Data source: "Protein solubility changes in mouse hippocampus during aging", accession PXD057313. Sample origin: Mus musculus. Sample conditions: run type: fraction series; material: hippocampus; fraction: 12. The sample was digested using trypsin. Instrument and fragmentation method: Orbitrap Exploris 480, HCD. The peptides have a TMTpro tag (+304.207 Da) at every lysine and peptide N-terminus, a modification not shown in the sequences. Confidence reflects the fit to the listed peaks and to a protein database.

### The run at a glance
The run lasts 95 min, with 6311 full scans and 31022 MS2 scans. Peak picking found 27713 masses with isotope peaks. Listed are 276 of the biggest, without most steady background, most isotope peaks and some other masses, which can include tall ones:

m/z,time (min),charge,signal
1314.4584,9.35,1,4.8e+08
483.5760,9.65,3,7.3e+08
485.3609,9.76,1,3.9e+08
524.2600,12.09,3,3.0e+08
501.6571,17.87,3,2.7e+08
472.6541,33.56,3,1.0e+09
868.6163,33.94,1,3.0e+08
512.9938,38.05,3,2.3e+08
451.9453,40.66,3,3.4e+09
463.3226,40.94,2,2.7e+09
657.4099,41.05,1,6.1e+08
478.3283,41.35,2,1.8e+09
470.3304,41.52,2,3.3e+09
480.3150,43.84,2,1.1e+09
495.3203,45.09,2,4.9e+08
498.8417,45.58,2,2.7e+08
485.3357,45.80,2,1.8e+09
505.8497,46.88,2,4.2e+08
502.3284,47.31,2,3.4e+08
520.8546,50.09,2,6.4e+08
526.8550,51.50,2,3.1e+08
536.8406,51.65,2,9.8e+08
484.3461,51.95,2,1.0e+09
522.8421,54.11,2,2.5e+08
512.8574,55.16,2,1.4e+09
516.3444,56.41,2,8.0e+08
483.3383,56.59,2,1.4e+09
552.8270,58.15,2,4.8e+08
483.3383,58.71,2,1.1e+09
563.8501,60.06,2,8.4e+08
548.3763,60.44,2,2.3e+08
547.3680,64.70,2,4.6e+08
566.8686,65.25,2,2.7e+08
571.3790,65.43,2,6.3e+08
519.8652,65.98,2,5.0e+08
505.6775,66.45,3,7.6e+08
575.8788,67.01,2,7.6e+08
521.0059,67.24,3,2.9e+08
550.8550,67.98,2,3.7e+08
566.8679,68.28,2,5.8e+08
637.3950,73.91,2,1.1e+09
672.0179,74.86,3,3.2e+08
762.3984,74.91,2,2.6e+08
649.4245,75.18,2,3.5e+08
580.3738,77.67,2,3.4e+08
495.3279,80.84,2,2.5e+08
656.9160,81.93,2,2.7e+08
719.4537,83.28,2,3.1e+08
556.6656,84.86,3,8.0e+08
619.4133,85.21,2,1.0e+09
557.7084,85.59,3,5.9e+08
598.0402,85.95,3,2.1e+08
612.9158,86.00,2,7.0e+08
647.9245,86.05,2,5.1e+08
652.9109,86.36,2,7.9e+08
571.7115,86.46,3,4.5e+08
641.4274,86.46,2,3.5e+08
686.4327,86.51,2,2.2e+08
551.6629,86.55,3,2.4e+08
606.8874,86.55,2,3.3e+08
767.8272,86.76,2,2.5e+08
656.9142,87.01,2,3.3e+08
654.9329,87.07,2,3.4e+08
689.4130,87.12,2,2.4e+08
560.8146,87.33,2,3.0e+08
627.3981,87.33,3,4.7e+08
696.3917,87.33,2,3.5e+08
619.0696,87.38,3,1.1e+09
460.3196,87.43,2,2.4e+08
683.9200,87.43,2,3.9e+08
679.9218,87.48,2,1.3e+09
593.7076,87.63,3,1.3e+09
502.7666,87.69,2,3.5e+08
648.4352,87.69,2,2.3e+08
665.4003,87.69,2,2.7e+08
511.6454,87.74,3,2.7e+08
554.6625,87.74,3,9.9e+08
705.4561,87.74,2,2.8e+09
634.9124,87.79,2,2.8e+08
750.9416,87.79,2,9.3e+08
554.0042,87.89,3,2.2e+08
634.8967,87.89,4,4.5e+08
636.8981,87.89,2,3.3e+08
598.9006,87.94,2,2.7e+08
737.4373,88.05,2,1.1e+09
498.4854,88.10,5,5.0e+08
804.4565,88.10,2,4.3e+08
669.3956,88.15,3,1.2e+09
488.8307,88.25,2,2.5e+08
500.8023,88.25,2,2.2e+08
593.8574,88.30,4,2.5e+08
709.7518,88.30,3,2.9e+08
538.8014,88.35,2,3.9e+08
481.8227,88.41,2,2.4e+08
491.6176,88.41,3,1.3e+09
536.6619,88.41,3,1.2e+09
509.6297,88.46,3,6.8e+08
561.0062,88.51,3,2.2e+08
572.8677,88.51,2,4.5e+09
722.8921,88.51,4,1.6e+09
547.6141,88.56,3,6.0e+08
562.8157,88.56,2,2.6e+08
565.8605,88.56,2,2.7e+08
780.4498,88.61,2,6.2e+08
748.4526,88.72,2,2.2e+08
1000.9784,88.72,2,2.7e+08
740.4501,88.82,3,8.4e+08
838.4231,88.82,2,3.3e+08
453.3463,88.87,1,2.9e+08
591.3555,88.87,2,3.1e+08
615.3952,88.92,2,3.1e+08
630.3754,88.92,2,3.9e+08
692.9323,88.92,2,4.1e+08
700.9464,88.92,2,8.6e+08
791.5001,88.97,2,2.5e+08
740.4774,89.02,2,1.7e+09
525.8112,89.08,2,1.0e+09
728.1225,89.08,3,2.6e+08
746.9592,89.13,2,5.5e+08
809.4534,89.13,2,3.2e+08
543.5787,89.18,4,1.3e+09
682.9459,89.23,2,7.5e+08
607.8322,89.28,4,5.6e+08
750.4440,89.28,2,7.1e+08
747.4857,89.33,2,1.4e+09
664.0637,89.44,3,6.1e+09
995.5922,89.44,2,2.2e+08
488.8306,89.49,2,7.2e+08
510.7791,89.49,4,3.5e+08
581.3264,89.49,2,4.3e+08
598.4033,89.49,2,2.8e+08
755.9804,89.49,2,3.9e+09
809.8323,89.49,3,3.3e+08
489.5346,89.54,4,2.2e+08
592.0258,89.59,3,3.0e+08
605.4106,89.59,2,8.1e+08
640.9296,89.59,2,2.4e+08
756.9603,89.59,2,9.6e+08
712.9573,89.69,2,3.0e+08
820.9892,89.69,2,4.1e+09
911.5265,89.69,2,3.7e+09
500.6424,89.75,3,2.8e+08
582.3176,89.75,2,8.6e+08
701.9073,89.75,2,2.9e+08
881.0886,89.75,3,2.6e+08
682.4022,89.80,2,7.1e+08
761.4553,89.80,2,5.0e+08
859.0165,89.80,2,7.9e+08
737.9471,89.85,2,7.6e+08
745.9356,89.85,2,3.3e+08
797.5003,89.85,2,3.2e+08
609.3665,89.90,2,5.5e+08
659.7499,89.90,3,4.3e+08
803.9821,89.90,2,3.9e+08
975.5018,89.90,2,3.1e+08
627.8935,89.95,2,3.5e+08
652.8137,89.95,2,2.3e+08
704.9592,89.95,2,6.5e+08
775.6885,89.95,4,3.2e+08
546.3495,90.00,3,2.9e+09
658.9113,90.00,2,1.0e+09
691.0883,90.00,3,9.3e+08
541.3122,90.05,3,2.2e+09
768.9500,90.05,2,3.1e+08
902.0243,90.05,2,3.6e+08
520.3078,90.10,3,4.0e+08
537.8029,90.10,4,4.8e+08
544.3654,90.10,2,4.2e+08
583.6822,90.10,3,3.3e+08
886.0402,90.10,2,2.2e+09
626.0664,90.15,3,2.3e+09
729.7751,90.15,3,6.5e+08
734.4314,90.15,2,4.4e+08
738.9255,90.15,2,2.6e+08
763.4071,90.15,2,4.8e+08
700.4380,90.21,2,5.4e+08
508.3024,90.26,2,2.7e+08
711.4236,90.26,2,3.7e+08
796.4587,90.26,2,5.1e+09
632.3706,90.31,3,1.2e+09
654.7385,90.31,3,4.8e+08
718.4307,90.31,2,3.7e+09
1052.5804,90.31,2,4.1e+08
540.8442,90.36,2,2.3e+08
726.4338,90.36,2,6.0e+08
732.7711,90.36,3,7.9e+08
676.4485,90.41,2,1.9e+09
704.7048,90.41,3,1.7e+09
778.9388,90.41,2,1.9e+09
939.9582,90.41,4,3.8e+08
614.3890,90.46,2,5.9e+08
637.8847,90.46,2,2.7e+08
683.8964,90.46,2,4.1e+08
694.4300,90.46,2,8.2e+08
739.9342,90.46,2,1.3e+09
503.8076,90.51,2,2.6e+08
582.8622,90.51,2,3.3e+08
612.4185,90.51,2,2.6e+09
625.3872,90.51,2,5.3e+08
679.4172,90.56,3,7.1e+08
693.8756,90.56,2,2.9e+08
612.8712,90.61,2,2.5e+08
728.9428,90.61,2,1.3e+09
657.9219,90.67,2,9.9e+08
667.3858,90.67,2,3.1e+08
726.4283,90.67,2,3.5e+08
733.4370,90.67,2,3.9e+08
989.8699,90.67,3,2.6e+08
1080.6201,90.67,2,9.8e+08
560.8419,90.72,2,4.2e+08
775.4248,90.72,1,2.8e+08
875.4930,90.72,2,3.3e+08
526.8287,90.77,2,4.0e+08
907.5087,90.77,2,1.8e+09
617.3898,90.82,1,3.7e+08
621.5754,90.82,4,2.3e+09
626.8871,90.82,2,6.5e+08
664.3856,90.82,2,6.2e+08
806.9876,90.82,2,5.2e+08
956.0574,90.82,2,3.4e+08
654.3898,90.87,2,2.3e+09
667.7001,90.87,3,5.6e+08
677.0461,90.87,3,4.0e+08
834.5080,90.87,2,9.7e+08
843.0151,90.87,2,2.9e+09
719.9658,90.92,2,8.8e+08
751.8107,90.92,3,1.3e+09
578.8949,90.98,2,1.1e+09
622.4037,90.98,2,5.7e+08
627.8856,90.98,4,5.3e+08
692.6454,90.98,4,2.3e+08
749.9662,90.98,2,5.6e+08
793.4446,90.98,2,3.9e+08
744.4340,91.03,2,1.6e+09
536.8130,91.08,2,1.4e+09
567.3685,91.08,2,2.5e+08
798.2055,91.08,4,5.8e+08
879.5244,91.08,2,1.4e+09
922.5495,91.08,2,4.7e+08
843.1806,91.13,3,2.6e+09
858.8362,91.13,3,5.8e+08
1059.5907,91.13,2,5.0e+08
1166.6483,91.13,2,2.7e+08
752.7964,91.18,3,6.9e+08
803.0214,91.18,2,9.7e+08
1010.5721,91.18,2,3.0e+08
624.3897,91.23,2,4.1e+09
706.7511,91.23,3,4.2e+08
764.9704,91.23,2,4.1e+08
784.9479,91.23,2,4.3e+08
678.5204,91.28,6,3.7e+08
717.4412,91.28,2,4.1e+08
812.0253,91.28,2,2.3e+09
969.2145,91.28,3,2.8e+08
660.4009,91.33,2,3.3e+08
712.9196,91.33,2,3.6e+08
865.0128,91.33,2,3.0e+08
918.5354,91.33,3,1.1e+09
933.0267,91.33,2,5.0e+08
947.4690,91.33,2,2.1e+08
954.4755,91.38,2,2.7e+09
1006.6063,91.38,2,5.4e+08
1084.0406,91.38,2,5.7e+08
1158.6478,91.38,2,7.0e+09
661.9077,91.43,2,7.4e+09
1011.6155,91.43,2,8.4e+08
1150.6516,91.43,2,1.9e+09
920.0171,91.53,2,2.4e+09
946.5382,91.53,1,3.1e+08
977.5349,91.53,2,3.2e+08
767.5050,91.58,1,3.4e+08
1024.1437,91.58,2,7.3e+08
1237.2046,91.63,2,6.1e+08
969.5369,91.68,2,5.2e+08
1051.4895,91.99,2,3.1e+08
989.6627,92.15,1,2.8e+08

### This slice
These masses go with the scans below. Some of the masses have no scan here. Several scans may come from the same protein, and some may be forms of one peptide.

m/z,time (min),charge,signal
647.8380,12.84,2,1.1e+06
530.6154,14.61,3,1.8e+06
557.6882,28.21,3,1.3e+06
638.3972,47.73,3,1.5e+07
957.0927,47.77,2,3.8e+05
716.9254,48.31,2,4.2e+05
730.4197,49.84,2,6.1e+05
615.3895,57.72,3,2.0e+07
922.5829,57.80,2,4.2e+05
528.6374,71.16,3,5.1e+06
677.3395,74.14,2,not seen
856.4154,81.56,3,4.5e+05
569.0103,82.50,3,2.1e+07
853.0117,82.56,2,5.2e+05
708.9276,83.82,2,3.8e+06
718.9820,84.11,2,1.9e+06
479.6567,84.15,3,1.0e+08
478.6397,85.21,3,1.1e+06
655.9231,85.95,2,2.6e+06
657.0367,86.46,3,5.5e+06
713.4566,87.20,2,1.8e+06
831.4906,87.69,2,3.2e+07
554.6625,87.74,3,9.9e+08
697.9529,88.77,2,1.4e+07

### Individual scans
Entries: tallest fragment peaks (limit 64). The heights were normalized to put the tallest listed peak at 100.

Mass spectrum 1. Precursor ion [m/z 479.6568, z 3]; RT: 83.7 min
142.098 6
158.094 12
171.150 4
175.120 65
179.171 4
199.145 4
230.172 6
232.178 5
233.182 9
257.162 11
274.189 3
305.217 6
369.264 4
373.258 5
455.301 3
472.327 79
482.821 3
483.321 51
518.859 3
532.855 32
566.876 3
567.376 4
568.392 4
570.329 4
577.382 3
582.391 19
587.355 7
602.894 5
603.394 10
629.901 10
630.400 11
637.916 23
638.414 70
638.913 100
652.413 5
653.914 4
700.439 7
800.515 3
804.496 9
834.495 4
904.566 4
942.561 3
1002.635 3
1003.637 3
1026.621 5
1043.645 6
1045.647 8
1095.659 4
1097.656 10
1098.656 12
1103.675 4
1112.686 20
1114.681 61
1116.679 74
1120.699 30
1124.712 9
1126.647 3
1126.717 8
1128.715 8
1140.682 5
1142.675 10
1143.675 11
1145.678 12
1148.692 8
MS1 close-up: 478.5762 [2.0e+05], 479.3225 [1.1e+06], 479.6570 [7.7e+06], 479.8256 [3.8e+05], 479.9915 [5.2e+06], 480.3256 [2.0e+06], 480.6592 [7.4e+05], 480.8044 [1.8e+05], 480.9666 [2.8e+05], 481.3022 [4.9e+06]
Peak annotations:
y1-NH3 158.094
y1 175.120
y2-NH3 257.162
y2 274.189
tag ion 305.217
b1^2+ 369.264
y3 373.258
y4-NH3 455.301
y4 472.327
b3^2+ 483.321
b4^2+ 532.855
y5-NH3 570.329
b5^2+ 582.391
y5 587.355
y6 700.439
First choice: KLDVVVR
Chance of being right: 99%
Close rivals: none
From: Neurabin-2 (Ppp1r9b, Q6R891)

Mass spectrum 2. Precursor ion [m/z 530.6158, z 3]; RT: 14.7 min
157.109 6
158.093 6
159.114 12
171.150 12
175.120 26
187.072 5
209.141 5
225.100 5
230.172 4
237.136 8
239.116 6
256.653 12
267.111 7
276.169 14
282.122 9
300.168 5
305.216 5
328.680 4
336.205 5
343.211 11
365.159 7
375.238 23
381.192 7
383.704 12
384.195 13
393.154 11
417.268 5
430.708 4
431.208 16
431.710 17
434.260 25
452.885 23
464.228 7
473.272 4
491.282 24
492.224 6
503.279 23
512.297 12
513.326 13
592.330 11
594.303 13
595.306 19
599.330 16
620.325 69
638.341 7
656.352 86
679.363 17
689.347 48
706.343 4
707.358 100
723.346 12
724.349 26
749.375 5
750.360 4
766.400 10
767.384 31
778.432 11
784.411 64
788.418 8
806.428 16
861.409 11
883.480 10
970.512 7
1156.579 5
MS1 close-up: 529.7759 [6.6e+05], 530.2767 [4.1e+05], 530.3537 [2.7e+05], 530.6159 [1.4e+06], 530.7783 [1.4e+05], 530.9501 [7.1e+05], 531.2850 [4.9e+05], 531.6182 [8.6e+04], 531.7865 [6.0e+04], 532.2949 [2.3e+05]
Peak annotations:
y1-H2O 157.109
y1-NH3 158.093
y1 175.120
int GE 187.072
int HV-CO 209.141
int SH 225.100
int HV 237.136
y4^2+ 256.653
y2 276.169
int GSH 282.122
y5^2+ 300.168
tag ion 305.216
y6^2+ 328.680
y3 375.238
int GSHV 381.192
y7-H2O^2+ 383.704
y7-NH3^2+ 384.195
b1 434.260
b2-H2O 473.272
b2 491.282
y4 512.297
a3 592.330
y5 599.330
b3 620.325
y6-H2O 638.341
y6 656.352
a4 679.363
b4-H2O 689.347
b4 707.358
y7-H2O 766.400
y7-NH3 767.384
a5 778.432
y7 784.411
b5-H2O 788.418
b5 806.428
y8 883.480
y9 970.512
y11 1156.579
First choice: EGESVQGSHVTR
Chance of being right: 99%
Close rivals: none
From: SEC14-like protein 1 (Sec14l1, A8Y5H7)

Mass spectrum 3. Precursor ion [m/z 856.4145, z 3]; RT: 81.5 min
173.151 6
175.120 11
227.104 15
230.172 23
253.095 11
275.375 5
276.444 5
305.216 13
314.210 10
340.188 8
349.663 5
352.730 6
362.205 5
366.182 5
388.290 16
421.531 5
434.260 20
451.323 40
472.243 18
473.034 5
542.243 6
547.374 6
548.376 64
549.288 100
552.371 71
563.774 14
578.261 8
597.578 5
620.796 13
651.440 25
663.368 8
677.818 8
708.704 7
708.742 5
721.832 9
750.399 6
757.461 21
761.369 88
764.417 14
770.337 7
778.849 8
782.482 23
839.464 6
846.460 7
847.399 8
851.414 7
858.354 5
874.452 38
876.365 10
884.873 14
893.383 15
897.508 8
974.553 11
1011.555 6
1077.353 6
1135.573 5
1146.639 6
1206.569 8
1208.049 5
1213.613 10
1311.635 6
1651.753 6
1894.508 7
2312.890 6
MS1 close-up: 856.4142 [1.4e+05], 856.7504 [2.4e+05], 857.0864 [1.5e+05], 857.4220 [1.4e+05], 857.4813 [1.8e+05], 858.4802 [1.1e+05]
Peak annotations:
int HD 253.095
tag ion 305.216
int DIH 366.182
b1 434.260
y1 451.323
b2 549.288
y2 552.371
b7^2+ 563.774
int PDIHD 578.261
b8^2+ 620.796
y3 651.440
b9^2+ 677.818
b4 761.369
b11-NH3^2+ 770.337
b11^2+ 778.849
y4 782.482
a5 846.460
y12^2+ 847.399
b5 874.452
b13-NH3^2+ 884.873
b13^2+ 893.383
y5 897.508
y6 1011.555
y8 1213.613
First choice: EDPDIHDNNSDNDMVTK
Chance of being right: 99%
Close rivals: none
From: Zinc finger BED domain-containing protein 3 (Zbed3, Q9D0L1)

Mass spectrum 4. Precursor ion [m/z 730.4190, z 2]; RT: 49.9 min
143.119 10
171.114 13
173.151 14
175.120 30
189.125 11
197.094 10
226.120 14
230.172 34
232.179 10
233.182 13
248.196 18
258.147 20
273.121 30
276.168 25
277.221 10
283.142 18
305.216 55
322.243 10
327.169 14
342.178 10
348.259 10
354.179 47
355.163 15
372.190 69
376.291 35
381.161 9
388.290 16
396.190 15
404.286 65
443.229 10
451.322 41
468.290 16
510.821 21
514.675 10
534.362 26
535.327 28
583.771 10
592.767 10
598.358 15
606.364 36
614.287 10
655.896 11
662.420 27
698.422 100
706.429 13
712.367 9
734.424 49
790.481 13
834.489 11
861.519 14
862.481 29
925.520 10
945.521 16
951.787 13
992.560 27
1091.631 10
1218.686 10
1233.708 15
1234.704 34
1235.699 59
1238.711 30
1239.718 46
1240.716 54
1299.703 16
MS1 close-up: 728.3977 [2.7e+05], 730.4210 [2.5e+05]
Peak annotations:
tag ion 305.216
a1 376.291
b1 404.286
y1 451.322
y2-CH4SO 534.362
b2 535.327
y2 598.358
b3 606.364
y3-CH4SO 662.420
precursor-CH4SO^2+ 698.422
a4 706.429
b4 734.424
y4-CH4SO 790.481
a5 834.489
y5-CH4SO 861.519
b5 862.481
y5 925.520
b6-CH4SO 945.521
y6-CH4SO 992.560
First choice: VMAQQM(+15.99)K
Chance of being right: 99%
Close rivals: none
From: Inactive phospholipase C-like protein 1 (Plcl1, Q3USB7)

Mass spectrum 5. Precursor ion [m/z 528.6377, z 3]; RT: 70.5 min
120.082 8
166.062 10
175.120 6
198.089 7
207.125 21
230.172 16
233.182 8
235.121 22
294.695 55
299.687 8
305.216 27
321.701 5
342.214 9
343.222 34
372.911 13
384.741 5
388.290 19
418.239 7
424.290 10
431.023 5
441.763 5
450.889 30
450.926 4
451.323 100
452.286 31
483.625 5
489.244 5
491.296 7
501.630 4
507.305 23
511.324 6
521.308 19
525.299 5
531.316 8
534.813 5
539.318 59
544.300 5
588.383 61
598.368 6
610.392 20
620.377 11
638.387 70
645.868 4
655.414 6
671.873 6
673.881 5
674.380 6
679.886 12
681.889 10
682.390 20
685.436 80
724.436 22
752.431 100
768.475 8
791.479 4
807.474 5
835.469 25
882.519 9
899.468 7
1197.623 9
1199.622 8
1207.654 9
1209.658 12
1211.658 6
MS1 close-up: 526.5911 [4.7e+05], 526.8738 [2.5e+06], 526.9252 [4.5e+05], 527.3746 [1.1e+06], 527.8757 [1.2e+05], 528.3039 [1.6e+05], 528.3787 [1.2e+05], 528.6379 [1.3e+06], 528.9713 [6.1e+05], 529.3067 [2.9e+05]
Peak annotations:
immonium F 120.082
int PH-CO 207.125
int PH 235.121
y2^2+ 294.695
tag ion 305.216
y3^2+ 343.222
a1 424.290
y1 451.323
b1 452.286
precursor-CH4SO^3+ 507.305
a2 511.324
b2-H2O 521.308
b2 539.318
y2 588.383
a3 610.392
b3-H2O 620.377
b3 638.387
y3 685.436
a4 724.436
b4 752.431
y4-CH4SO 768.475
b5-CH4SO 835.469
y5-CH4SO 882.519
b5 899.468
First choice: FSVNM(+15.99)PHK
Chance of being right: 99%
Close rivals: none
From: Protein kinase C epsilon type (Prkce, P16054)

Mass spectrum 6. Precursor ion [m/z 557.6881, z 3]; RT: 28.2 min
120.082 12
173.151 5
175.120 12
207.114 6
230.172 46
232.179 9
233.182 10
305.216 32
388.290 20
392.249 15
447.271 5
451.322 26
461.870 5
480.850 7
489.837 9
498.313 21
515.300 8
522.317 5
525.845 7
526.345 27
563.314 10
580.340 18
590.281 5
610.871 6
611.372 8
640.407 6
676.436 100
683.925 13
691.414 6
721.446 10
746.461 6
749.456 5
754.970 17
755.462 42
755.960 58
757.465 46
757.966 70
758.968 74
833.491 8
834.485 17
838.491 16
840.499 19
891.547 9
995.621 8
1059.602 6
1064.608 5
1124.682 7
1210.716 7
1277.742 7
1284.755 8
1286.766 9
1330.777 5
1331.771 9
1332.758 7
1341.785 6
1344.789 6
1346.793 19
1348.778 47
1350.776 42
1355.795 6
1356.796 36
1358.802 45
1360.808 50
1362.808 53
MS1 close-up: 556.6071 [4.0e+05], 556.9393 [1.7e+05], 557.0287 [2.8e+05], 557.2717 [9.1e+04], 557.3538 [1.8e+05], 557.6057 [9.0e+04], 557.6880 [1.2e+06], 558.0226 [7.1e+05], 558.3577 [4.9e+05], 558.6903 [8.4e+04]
Peak annotations:
tag ion 305.216
b1 392.249
y1 451.322
b5^2+ 498.313
b4 563.314
b7^2+ 610.871
b7^2+ iso1 611.372
y7^2+ 640.407
y3 676.436
b5 995.621
First choice: SGGGKPQK
Chance of being right: 35%
Close rivals: none
From: Inactive phospholipase C-like protein 1 (Plcl1, Q3USB7), if the peptide is right

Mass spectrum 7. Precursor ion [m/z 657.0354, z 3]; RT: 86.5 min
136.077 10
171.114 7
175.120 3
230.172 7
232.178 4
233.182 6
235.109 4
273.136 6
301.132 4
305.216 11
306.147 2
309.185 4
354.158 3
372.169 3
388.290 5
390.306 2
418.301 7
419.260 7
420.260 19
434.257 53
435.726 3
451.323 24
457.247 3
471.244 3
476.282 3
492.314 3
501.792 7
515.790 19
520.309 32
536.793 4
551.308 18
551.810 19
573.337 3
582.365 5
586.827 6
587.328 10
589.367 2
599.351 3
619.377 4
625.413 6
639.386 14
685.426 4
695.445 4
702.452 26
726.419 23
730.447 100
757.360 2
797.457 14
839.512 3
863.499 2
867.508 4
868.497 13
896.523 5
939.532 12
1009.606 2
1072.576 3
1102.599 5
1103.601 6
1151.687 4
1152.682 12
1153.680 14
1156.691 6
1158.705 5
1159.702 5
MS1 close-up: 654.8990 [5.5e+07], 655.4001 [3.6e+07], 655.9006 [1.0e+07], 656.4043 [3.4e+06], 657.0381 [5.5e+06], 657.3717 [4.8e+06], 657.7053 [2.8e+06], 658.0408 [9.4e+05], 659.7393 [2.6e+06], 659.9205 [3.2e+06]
Peak annotations:
immonium Y 136.077
int YA 235.109
int HY-CO 273.136
int HY 301.132
tag ion 305.216
int YAA 306.147
int HYA 372.169
b1 419.260
b5^2+ 434.257
y1 451.323
a2 492.314
b6^2+ 515.790
b2 520.309
b7^2+ 551.308
b7^2+ iso1 551.810
y2 582.365
b8^2+ 586.827
a3 589.367
b3-H2O 599.351
y3 639.386
a4 702.452
y4 726.419
b4 730.447
y5 797.457
a5 839.512
b5 867.508
y6 868.497
y7 939.532
y8 1102.599
y8 iso1 1103.601
First choice: NTPLHYAAASGMK
Chance of being right: 99%
Close rivals: none
From: Ankyrin repeat and IBR domain-containing protein 1 (Ankib1, Q6ZPS6)

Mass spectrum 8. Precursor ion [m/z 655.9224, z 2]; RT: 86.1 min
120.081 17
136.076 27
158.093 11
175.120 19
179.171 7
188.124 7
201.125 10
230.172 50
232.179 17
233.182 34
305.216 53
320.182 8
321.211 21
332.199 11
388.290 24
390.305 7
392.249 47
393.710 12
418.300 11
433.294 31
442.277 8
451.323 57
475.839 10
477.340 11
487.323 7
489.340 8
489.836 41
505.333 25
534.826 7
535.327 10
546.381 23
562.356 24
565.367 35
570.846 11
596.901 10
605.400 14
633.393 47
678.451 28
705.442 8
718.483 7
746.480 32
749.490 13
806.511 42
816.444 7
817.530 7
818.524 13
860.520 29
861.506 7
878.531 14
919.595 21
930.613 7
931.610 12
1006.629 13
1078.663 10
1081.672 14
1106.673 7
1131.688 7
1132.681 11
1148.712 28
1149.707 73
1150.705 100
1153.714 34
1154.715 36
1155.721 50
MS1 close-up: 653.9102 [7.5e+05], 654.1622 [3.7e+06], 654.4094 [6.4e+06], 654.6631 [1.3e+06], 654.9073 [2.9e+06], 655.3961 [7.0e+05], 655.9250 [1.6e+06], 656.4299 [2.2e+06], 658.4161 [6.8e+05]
Peak annotations:
tag ion 305.216
b1 392.249
y1 451.323
a2 477.340
b2-H2O 487.323
b2 505.333
b3 562.356
y2 565.367
a4 605.400
b4 633.393
y3 678.451
a5 718.483
b5 746.480
y4 749.490
y5 806.511
b6 860.520
y6 919.595
First choice: SIGALNK
Chance of being right: 99%
Close rivals: none
From: Small conductance calcium-activated potassium channel protein 2 (Kcnn2, P58390) (or a close relative)

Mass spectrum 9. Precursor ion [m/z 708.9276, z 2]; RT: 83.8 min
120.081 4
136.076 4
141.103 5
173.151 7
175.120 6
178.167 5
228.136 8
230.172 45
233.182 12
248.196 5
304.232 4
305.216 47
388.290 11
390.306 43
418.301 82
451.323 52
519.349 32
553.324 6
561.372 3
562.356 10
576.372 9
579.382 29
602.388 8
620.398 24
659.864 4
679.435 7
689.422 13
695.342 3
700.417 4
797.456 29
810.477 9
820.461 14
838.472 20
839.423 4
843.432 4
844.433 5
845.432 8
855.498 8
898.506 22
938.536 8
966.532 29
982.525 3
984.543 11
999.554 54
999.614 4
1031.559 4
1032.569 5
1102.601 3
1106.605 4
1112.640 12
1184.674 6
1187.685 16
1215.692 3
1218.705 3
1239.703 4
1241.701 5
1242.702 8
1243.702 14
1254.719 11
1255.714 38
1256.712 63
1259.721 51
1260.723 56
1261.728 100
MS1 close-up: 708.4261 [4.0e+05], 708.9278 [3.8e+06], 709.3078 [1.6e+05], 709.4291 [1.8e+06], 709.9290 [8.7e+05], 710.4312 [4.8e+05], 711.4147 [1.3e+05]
Peak annotations:
tag ion 305.216
a1 390.306
b1 418.301
y1 451.323
b2 519.349
y2-H2O 561.372
y2-NH3 562.356
y2 579.382
b3-H2O 602.388
b3 620.398
b4-H2O 689.422
precursor-NH3^2+ 700.417
y4 797.456
a5 810.477
b5-H2O 820.461
b5 838.472
y5 898.506
a6 938.536
b6 966.532
y6-NH3 982.525
y6 999.554
First choice: ITTSMQK
Chance of being right: 95%
Close rivals: none
From: Cullin-2 (Cul2, Q9D4H8)

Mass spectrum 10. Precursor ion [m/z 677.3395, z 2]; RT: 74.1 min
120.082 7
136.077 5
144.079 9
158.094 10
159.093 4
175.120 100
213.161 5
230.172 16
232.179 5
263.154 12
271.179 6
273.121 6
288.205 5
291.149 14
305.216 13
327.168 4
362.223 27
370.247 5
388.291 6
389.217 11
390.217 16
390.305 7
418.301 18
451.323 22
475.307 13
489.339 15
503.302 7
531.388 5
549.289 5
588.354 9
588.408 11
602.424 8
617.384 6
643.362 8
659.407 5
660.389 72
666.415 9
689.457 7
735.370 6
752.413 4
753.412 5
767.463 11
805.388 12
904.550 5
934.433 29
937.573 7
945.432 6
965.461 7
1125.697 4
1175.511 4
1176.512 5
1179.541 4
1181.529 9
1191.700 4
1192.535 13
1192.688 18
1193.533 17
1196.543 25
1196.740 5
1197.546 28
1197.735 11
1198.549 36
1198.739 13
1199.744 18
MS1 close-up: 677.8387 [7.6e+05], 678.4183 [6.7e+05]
Peak annotations:
y1-NH3 158.094
immonium W 159.093
y1 175.120
y2-NH3 273.121
tag ion 305.216
y3 389.217
b2 549.289
b3 735.370
y6 805.388
y7 934.433
b5 965.461
First choice: DEWTEVDR
Chance of being right: 98%
Close rivals: none
From: Organic solute carrier partner 1 (Oscp1, A0ZV96)

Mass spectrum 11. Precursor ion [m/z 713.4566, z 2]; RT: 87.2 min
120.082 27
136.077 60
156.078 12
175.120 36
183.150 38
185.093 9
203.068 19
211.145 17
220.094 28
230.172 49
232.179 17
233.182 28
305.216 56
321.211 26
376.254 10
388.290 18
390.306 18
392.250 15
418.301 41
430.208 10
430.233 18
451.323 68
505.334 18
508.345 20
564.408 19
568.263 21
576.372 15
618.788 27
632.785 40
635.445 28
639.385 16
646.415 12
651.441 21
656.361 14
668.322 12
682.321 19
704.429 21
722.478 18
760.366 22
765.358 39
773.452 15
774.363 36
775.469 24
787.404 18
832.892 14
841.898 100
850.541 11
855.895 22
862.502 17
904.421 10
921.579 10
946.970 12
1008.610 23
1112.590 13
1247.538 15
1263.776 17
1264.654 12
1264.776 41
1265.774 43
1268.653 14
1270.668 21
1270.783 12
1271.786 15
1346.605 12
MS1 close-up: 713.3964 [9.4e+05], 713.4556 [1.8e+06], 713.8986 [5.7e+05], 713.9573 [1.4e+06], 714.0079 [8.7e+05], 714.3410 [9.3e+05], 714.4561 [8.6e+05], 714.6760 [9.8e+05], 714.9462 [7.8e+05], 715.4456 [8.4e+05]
Peak annotations:
tag ion 305.216
a1 390.306
b1 418.301
y1 451.323
b2 505.334
y2 564.408
b3 576.372
y3 651.441
b4 704.429
y4 722.478
b5 775.469
y5 850.541
b6 862.502
y6 921.579
y7 1008.610
First choice: LSAQASLK
Chance of being right: 99%
Close rivals: none
From: Janus kinase and microtubule-interacting protein 1 (Jakmip1, Q8BVL9)

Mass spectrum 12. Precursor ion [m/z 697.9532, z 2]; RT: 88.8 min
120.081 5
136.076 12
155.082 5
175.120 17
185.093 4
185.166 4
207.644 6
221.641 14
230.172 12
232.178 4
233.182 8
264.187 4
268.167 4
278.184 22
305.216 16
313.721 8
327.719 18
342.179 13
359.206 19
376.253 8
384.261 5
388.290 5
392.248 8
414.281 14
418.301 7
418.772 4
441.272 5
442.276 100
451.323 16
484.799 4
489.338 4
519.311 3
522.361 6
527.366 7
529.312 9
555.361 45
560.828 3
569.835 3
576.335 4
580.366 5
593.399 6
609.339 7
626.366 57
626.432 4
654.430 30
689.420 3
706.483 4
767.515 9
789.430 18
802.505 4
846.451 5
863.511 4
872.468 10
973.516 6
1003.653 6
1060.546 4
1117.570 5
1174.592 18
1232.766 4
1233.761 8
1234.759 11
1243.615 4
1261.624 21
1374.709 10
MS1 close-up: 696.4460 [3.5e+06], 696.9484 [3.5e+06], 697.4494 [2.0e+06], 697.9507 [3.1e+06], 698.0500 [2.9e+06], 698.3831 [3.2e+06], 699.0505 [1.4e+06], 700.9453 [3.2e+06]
Peak annotations:
tag ion 305.216
b1 392.248
y1 451.323
y2 522.361
b3 576.335
y3 593.399
b4 689.420
y4 706.483
b5 802.505
y7 1003.653
First choice: SPSILAAK
Chance of being right: 90%
Close rivals: none
From: Zinc finger protein 385B (Znf385b, Q8BXJ8)
Another precursor seems to contribute: HIVLSGGSTM(+15.99)YPGLPSR (3+), giving y1 175.120, y3 359.206, y5 529.312, b2 555.361, y6 626.366, b3 654.430, b4 767.515, y7 789.430

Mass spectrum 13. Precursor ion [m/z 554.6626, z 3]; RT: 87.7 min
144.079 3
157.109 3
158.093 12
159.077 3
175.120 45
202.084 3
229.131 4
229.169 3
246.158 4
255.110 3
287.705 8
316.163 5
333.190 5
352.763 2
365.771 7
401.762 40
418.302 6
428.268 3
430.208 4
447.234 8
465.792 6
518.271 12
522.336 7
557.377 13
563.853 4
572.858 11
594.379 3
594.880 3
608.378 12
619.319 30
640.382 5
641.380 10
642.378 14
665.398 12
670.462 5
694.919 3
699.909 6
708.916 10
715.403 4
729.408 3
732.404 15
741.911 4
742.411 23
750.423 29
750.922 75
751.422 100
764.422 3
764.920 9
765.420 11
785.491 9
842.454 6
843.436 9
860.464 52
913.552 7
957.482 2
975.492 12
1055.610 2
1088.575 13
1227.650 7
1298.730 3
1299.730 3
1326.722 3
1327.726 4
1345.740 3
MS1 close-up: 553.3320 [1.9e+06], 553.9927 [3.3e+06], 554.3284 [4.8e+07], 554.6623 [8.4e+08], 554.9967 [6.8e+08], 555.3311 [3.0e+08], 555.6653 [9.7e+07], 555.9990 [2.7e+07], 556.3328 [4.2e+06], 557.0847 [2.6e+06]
Peak annotations:
y1-H2O 157.109
y1-NH3 158.093
int SA 159.077
y1 175.120
int NS 202.084
y2-NH3 229.131
y2 246.158
b2^2+ 287.705
y3-NH3 316.163
y3 333.190
b4^2+ 401.762
b1 418.302
y4-NH3 430.208
y4 447.234
b5^2+ 465.792
y5 518.271
b6^2+ 522.336
b2-NH3 557.377
b7-H2O^2+ 563.853
b7^2+ 572.858
b8^2+ 608.378
y6 619.319
b9^2+ 665.398
b3-NH3 670.462
b10-H2O^2+ 699.909
b10^2+ 708.916
y7 732.404
b4-NH3 785.491
y8-H2O 842.454
y8-NH3 843.436
y8 860.464
b5-NH3 913.552
y9-H2O 957.482
y9 975.492
y10 1088.575
y11-NH3 1227.650
First choice: LRLDQLTANSAR
Chance of being right: 99%
Close rivals: none
From: Glial fibrillary acidic protein (Gfap, P03995)

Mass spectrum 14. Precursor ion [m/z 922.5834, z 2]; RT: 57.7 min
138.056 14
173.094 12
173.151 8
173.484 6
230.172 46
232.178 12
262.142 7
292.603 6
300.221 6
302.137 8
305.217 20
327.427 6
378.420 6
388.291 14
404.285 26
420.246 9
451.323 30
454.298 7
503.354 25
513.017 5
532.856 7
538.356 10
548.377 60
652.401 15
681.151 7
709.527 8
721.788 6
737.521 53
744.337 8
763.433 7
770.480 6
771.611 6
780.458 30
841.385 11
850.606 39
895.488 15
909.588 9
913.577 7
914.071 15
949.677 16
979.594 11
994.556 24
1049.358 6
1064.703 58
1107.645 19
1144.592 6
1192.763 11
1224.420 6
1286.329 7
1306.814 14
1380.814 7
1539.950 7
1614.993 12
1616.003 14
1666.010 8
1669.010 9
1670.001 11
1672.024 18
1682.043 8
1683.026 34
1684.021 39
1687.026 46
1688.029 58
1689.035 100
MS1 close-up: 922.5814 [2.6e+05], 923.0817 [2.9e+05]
Peak annotations:
tag ion 305.217
y1 451.323
b4^2+ 532.856
y2 538.356
y3 652.401
a1 709.527
b1 737.521
y4-NH3 763.433
y4 780.458
b2 850.606
y5 895.488
precursor-H2O^2+ 913.577
precursor-NH3^2+ 914.071
b3 949.677
y6 994.556
b4 1064.703
y7 1107.645
b5 1192.763
b6 1306.814
First choice: KIVDQNSK
Chance of being right: 99%
Close rivals: none
From: Carboxypeptidase E (Cpe, Q00493)

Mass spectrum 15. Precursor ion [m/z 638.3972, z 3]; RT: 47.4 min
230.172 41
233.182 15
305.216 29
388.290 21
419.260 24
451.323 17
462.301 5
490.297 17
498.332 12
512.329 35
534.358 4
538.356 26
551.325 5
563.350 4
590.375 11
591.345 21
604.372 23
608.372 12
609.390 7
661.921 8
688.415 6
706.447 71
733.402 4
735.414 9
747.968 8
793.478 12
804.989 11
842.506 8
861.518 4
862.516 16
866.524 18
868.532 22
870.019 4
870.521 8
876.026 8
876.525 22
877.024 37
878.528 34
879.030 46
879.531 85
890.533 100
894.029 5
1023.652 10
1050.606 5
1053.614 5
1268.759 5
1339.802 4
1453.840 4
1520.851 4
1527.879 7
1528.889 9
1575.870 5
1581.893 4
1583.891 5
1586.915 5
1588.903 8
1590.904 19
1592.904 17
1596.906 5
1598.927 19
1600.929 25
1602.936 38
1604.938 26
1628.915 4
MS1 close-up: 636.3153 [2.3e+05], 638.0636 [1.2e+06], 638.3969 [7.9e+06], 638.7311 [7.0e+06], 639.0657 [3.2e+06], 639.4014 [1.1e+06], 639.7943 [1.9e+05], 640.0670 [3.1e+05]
Peak annotations:
tag ion 305.216
b1 419.260
y1 451.323
a2 462.301
b2 490.297
b4^2+ 512.329
y2 538.356
a3 563.350
b3 591.345
b6^2+ 604.372
y3 609.390
y7^2+ 661.921
b8^2+ 688.415
y4 706.447
y9^2+ 747.968
y5 793.478
y6 890.533
b4 1023.652
First choice: NATKPSPASK
Chance of being right: 99%
Close rivals: none
From: Sideroflexin-5 (Sfxn5, Q925N0)

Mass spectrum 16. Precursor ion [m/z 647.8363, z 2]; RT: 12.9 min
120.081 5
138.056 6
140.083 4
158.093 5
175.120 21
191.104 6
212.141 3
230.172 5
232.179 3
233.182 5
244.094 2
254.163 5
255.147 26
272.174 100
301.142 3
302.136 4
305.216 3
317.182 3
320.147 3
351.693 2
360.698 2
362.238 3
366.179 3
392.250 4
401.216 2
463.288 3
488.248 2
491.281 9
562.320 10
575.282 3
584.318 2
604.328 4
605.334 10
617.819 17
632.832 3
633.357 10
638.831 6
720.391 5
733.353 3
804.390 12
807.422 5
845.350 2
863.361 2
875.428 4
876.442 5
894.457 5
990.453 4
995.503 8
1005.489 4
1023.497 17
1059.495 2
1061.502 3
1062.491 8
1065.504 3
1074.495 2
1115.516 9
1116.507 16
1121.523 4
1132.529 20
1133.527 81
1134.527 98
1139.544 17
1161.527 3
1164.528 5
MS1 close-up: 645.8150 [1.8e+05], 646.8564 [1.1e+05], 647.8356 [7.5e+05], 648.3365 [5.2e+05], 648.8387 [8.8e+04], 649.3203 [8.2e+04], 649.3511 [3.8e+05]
Peak annotations:
y1-NH3 158.093
y1 175.120
y2-H2O 254.163
y2-NH3 255.147
y2 272.174
tag ion 305.216
b1 362.238
y3 401.216
a2 463.288
y4 488.248
b2 491.281
b3 562.320
y5 575.282
b4 633.357
precursor-H2O^2+ 638.831
b5 720.391
y7 733.353
y8 804.390
b6 807.422
b7-H2O 876.442
b7 894.457
a8 995.503
b8-H2O 1005.489
b8 1023.497
First choice: GEAASSSEPR
Chance of being right: 99%
Close rivals: none
From: E3 ubiquitin-protein ligase Praja-1 (Pja1, O55176)

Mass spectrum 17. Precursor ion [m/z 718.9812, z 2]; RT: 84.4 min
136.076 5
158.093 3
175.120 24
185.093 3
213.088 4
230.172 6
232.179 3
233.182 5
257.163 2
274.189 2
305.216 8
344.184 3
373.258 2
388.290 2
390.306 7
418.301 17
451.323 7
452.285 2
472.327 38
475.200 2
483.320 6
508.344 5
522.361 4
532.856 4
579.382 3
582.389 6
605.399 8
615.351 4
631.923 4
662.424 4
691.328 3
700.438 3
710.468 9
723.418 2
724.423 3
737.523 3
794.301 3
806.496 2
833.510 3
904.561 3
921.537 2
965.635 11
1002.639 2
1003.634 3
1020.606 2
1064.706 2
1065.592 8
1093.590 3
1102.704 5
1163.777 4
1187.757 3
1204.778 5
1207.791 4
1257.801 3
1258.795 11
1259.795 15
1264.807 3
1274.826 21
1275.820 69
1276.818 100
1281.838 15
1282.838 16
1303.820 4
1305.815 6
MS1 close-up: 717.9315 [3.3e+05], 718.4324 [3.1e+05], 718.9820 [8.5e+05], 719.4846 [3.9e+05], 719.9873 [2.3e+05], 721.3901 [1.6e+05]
The same neutral mass as scan 1, in a different charge state. The peaks in common include scan 1's b4^2+, b5^2+, y1, y2, y3, y4 and y6.
Peak annotations:
y1-NH3 158.093
y1 175.120
y2-NH3 257.163
y2 274.189
tag ion 305.216
y3 373.258
y4 472.327
b4^2+ 532.856
b5^2+ 582.389
b6^2+ 631.923
y6 700.438
precursor-NH3^2+ 710.468
b1 737.523
b3 965.635
b4 1064.706
b5 1163.777
First choice: KLDVVVR
Chance of being right: 90%
Close rivals: none
From: Neurabin-2 (Ppp1r9b, Q6R891)

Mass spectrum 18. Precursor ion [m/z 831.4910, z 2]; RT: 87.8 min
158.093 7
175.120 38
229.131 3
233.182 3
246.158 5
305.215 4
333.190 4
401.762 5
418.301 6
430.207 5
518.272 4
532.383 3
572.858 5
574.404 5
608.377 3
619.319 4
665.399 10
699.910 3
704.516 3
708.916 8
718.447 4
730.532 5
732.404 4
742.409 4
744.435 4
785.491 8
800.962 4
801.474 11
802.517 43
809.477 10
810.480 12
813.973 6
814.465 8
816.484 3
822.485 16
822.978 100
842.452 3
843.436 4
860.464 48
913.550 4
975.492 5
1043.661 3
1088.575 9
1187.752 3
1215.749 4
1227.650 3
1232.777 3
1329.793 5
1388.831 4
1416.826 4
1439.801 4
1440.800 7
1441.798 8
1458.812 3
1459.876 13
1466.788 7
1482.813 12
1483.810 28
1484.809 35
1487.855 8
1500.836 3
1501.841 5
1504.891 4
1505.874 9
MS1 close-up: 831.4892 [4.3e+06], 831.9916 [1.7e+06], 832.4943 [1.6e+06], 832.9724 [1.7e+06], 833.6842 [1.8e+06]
Same neutral mass as scan 13, in a different charge state and at about the same time. Shared peaks include that scan's y2, y3, y5, y6, y7, y8, y9 and y10.
Peak annotations:
y1-NH3 158.093
y1 175.120
y2-NH3 229.131
y2 246.158
tag ion 305.215
y3 333.190
b1 418.301
y4-NH3 430.207
y5 518.272
b7^2+ 572.858
b2 574.404
b8^2+ 608.377
y6 619.319
b9^2+ 665.399
b10-H2O^2+ 699.910
b10^2+ 708.916
y7 732.404
b11^2+ 744.435
b4-NH3 785.491
b4 802.517
precursor-H2O^2+ 822.485
precursor-NH3^2+ 822.978
y8-H2O 842.452
y8-NH3 843.436
y8 860.464
b5-NH3 913.550
y9 975.492
b6 1043.661
y10 1088.575
a8 1187.752
b8 1215.749
y11-NH3 1227.650
b9 1329.793
a10 1388.831
b10 1416.826
b11 1487.855
First choice: LRLDQLTANSAR
Chance of being right: 99%
Close rivals: none
From: Glial fibrillary acidic protein (Gfap, P03995)

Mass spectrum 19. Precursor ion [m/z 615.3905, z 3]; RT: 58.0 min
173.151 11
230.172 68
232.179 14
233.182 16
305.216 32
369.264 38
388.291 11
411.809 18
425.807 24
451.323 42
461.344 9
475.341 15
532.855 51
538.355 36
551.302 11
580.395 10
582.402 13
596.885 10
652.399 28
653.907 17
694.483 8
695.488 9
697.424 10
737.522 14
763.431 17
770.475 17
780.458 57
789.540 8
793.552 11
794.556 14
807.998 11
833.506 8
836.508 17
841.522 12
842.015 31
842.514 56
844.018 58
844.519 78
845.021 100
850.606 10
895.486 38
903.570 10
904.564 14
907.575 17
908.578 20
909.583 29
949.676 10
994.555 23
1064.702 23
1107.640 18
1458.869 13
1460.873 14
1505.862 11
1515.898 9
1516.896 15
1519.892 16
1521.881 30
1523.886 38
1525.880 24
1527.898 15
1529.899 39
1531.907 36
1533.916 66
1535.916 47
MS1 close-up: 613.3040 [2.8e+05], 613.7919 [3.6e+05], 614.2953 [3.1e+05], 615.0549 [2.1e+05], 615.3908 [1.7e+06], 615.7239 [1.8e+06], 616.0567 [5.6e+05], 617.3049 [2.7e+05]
Same neutral mass as scan 14, at another charge and at about the same time. The peaks in common include scan 14's b4^2+, y1, y2, y3, y4, y5, y6 and y7.
Peak annotations:
tag ion 305.216
b1^2+ 369.264
b2^2+ 425.807
y1 451.323
b3^2+ 475.341
b4^2+ 532.855
y2 538.355
b5^2+ 596.885
y3 652.399
b6^2+ 653.907
b7^2+ 697.424
b1 737.522
y4-NH3 763.431
y4 780.458
b2 850.606
y5 895.486
b3 949.676
y6 994.555
b4 1064.702
y7 1107.640
First choice: KIVDQNSK
Chance of being right: 99%
Close rivals: none
From: Carboxypeptidase E (Cpe, Q00493)

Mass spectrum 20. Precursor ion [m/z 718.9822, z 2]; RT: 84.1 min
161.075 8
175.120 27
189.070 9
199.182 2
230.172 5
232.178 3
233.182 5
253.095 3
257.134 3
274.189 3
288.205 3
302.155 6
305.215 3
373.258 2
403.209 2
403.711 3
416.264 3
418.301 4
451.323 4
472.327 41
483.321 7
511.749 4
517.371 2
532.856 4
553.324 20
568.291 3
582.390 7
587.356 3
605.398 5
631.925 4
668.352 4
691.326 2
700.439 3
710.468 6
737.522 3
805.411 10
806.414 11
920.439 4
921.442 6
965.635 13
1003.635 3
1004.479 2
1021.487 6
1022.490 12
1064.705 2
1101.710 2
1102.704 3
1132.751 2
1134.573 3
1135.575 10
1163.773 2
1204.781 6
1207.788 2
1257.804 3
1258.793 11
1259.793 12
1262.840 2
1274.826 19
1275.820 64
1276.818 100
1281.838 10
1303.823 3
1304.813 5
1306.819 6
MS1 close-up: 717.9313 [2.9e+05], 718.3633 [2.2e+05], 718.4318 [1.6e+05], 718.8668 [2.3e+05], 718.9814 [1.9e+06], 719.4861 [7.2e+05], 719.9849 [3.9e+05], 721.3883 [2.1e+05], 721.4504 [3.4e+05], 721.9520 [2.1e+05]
Same neutral mass as scan 1, at another charge and at about the same time. The peaks in common include scan 1's b4^2+, b5^2+, y1, y2, y3, y4, y5 and y6.
Peak annotations:
y1 175.120
y2 274.189
tag ion 305.215
y3 373.258
y4 472.327
b4^2+ 532.856
b5^2+ 582.390
y5 587.356
b6^2+ 631.925
y6 700.439
precursor-NH3^2+ 710.468
b1 737.522
b3 965.635
b4 1064.705
b5 1163.773
b6 1262.840
First choice: KLDVVVR
Chance of being right: 99%
Close rivals: none
From: Neurabin-2 (Ppp1r9b, Q6R891)

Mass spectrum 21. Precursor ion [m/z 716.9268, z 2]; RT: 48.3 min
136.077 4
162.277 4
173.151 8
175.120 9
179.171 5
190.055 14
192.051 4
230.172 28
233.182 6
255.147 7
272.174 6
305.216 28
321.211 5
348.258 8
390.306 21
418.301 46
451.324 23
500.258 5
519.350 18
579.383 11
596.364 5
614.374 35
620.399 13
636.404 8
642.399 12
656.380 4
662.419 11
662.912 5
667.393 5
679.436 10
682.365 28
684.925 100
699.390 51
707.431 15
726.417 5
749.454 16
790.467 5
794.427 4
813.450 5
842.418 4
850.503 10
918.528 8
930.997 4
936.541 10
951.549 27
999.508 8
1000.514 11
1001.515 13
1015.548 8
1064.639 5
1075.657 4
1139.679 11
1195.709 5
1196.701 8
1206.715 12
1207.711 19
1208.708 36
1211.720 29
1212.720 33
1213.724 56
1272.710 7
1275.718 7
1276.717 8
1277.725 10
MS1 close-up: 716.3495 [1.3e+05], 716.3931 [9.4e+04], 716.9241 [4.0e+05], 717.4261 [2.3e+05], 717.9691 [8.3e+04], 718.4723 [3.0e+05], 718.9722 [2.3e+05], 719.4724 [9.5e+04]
Compared with scan 9, the neutral mass is about 16.00 Da heavier. Shared peaks include scan 9's b1, b2, b3, y1 and y2. Moved by the same mass: scan 9's y4 to 813.450, y6 to 1015.548.
Peak annotations:
tag ion 305.216
a1 390.306
b1 418.301
y1 451.324
b2 519.350
y2 579.383
b3 620.399
y3-CH4SO 662.419
a4 679.436
precursor-CH4SO^2+ 684.925
b4 707.431
y3 726.417
y4-CH4SO 749.454
b5-CH4SO 790.467
y4 813.450
y5-CH4SO 850.503
b6-CH4SO 918.528
y6-CH4SO 951.549
y6 1015.548
First choice: ITTSM(+15.99)QK
Chance of being right: 99%
Close rivals: none
From: Cullin-2 (Cul2, Q9D4H8)

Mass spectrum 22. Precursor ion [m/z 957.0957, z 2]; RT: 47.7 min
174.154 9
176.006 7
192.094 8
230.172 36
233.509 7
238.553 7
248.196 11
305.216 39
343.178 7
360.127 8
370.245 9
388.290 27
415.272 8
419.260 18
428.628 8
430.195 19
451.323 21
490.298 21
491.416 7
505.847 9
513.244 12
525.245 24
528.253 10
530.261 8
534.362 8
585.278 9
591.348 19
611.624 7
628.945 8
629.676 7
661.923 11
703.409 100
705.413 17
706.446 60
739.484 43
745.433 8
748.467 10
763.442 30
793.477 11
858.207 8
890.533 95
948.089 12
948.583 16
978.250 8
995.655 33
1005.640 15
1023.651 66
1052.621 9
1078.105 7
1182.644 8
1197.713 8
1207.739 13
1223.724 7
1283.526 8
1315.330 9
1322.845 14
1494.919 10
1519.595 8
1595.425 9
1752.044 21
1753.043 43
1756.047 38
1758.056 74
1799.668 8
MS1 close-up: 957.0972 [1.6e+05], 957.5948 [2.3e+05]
Same neutral mass as scan 15, at another charge and at about the same time. Recurring here: that scan's b2, b3, b4, y1, y4, y5, y6 and y7^2+.
Peak annotations:
tag ion 305.216
b1 419.260
y1 451.323
b2 490.298
b3 591.348
y7^2+ 661.923
y4 706.446
y5 793.477
y6 890.533
precursor-H2O^2+ 948.089
precursor-NH3^2+ 948.583
a4 995.655
b4-H2O 1005.640
b4 1023.651
b6 1207.739
y7 1322.845
y9 1494.919
First choice: NATKPSPASK
Chance of being right: 99%
Close rivals: none
From: Sideroflexin-5 (Sfxn5, Q925N0)

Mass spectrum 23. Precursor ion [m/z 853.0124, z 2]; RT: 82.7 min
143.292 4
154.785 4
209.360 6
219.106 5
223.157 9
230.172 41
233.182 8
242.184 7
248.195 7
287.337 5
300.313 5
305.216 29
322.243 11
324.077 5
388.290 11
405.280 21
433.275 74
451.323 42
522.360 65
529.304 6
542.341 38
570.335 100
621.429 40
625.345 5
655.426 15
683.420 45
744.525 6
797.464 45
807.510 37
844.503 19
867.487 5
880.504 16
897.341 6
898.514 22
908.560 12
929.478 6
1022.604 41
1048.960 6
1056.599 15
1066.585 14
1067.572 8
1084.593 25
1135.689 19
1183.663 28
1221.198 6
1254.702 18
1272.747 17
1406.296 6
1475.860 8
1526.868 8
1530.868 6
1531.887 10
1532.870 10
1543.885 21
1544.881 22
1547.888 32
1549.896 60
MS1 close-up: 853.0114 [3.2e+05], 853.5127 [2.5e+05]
Peak annotations:
tag ion 305.216
a1 405.280
b1 433.275
y1 451.323
y2 522.360
a2 542.341
b2 570.335
y3 621.429
a3 655.426
b3 683.420
b4 797.464
y4 807.510
precursor-NH3^2+ 844.503
b5-H2O 880.504
b5 898.514
y5 908.560
y6 1022.604
a6 1056.599
b6-H2O 1066.585
b6-NH3 1067.572
b6 1084.593
y7 1135.689
b7 1183.663
b8 1254.702
y8 1272.747
First choice: QHINTWVAK
Chance of being right: 99%
Close rivals: none
From: Serpin B6 (Serpinb6, Q60854)

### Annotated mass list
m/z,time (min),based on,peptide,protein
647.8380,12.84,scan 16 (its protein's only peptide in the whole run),GEAASSSEPR,Pja1 (rests on one peptide)
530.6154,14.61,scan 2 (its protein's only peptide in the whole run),EGESVQGSHVTR,Sec14l1 (rests on one peptide)
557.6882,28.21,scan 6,SGGGKPQK (only a guess),"Plcl1, if the peptide is right"
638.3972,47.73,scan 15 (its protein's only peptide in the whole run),NATKPSPASK,Sfxn5 (rests on one peptide)
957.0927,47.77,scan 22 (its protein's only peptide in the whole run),NATKPSPASK,Sfxn5 (rests on one peptide)
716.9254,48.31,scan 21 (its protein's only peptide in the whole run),ITTSM(+15.99)QK,Cul2 (rests on one peptide)
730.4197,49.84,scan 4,VMAQQM(+15.99)K,Plcl1
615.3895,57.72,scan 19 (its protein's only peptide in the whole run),KIVDQNSK,Cpe (rests on one peptide)
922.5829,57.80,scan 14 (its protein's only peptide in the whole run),KIVDQNSK,Cpe (rests on one peptide)
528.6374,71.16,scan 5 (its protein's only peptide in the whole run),FSVNM(+15.99)PHK,Prkce (rests on one peptide)
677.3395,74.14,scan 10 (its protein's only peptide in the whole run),DEWTEVDR,Oscp1 (rests on one peptide)
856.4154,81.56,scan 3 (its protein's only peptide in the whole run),EDPDIHDNNSDNDMVTK,Zbed3 (rests on one peptide)
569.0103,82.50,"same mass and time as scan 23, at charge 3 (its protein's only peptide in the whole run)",QHINTWVAK,Serpinb6 (rests on one peptide)
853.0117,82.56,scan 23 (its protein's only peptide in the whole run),QHINTWVAK,Serpinb6 (rests on one peptide)
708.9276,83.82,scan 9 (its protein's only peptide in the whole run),ITTSMQK,Cul2 (rests on one peptide)
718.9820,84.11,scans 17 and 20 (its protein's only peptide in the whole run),KLDVVVR,Ppp1r9b (rests on one peptide)
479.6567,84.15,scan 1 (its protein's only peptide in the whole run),KLDVVVR,Ppp1r9b (rests on one peptide)
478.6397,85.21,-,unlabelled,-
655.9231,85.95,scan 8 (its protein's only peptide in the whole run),SIGALNK,Kcnn2 (or a close relative) (rests on one peptide)
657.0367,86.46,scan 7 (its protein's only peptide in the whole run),NTPLHYAAASGMK,Ankib1 (rests on one peptide)
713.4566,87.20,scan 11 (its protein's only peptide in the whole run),LSAQASLK,Jakmip1 (rests on one peptide)
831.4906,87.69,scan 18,LRLDQLTANSAR,Gfap
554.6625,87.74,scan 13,LRLDQLTANSAR,Gfap
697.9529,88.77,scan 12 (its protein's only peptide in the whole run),SPSILAAK,Znf385b (rests on one peptide)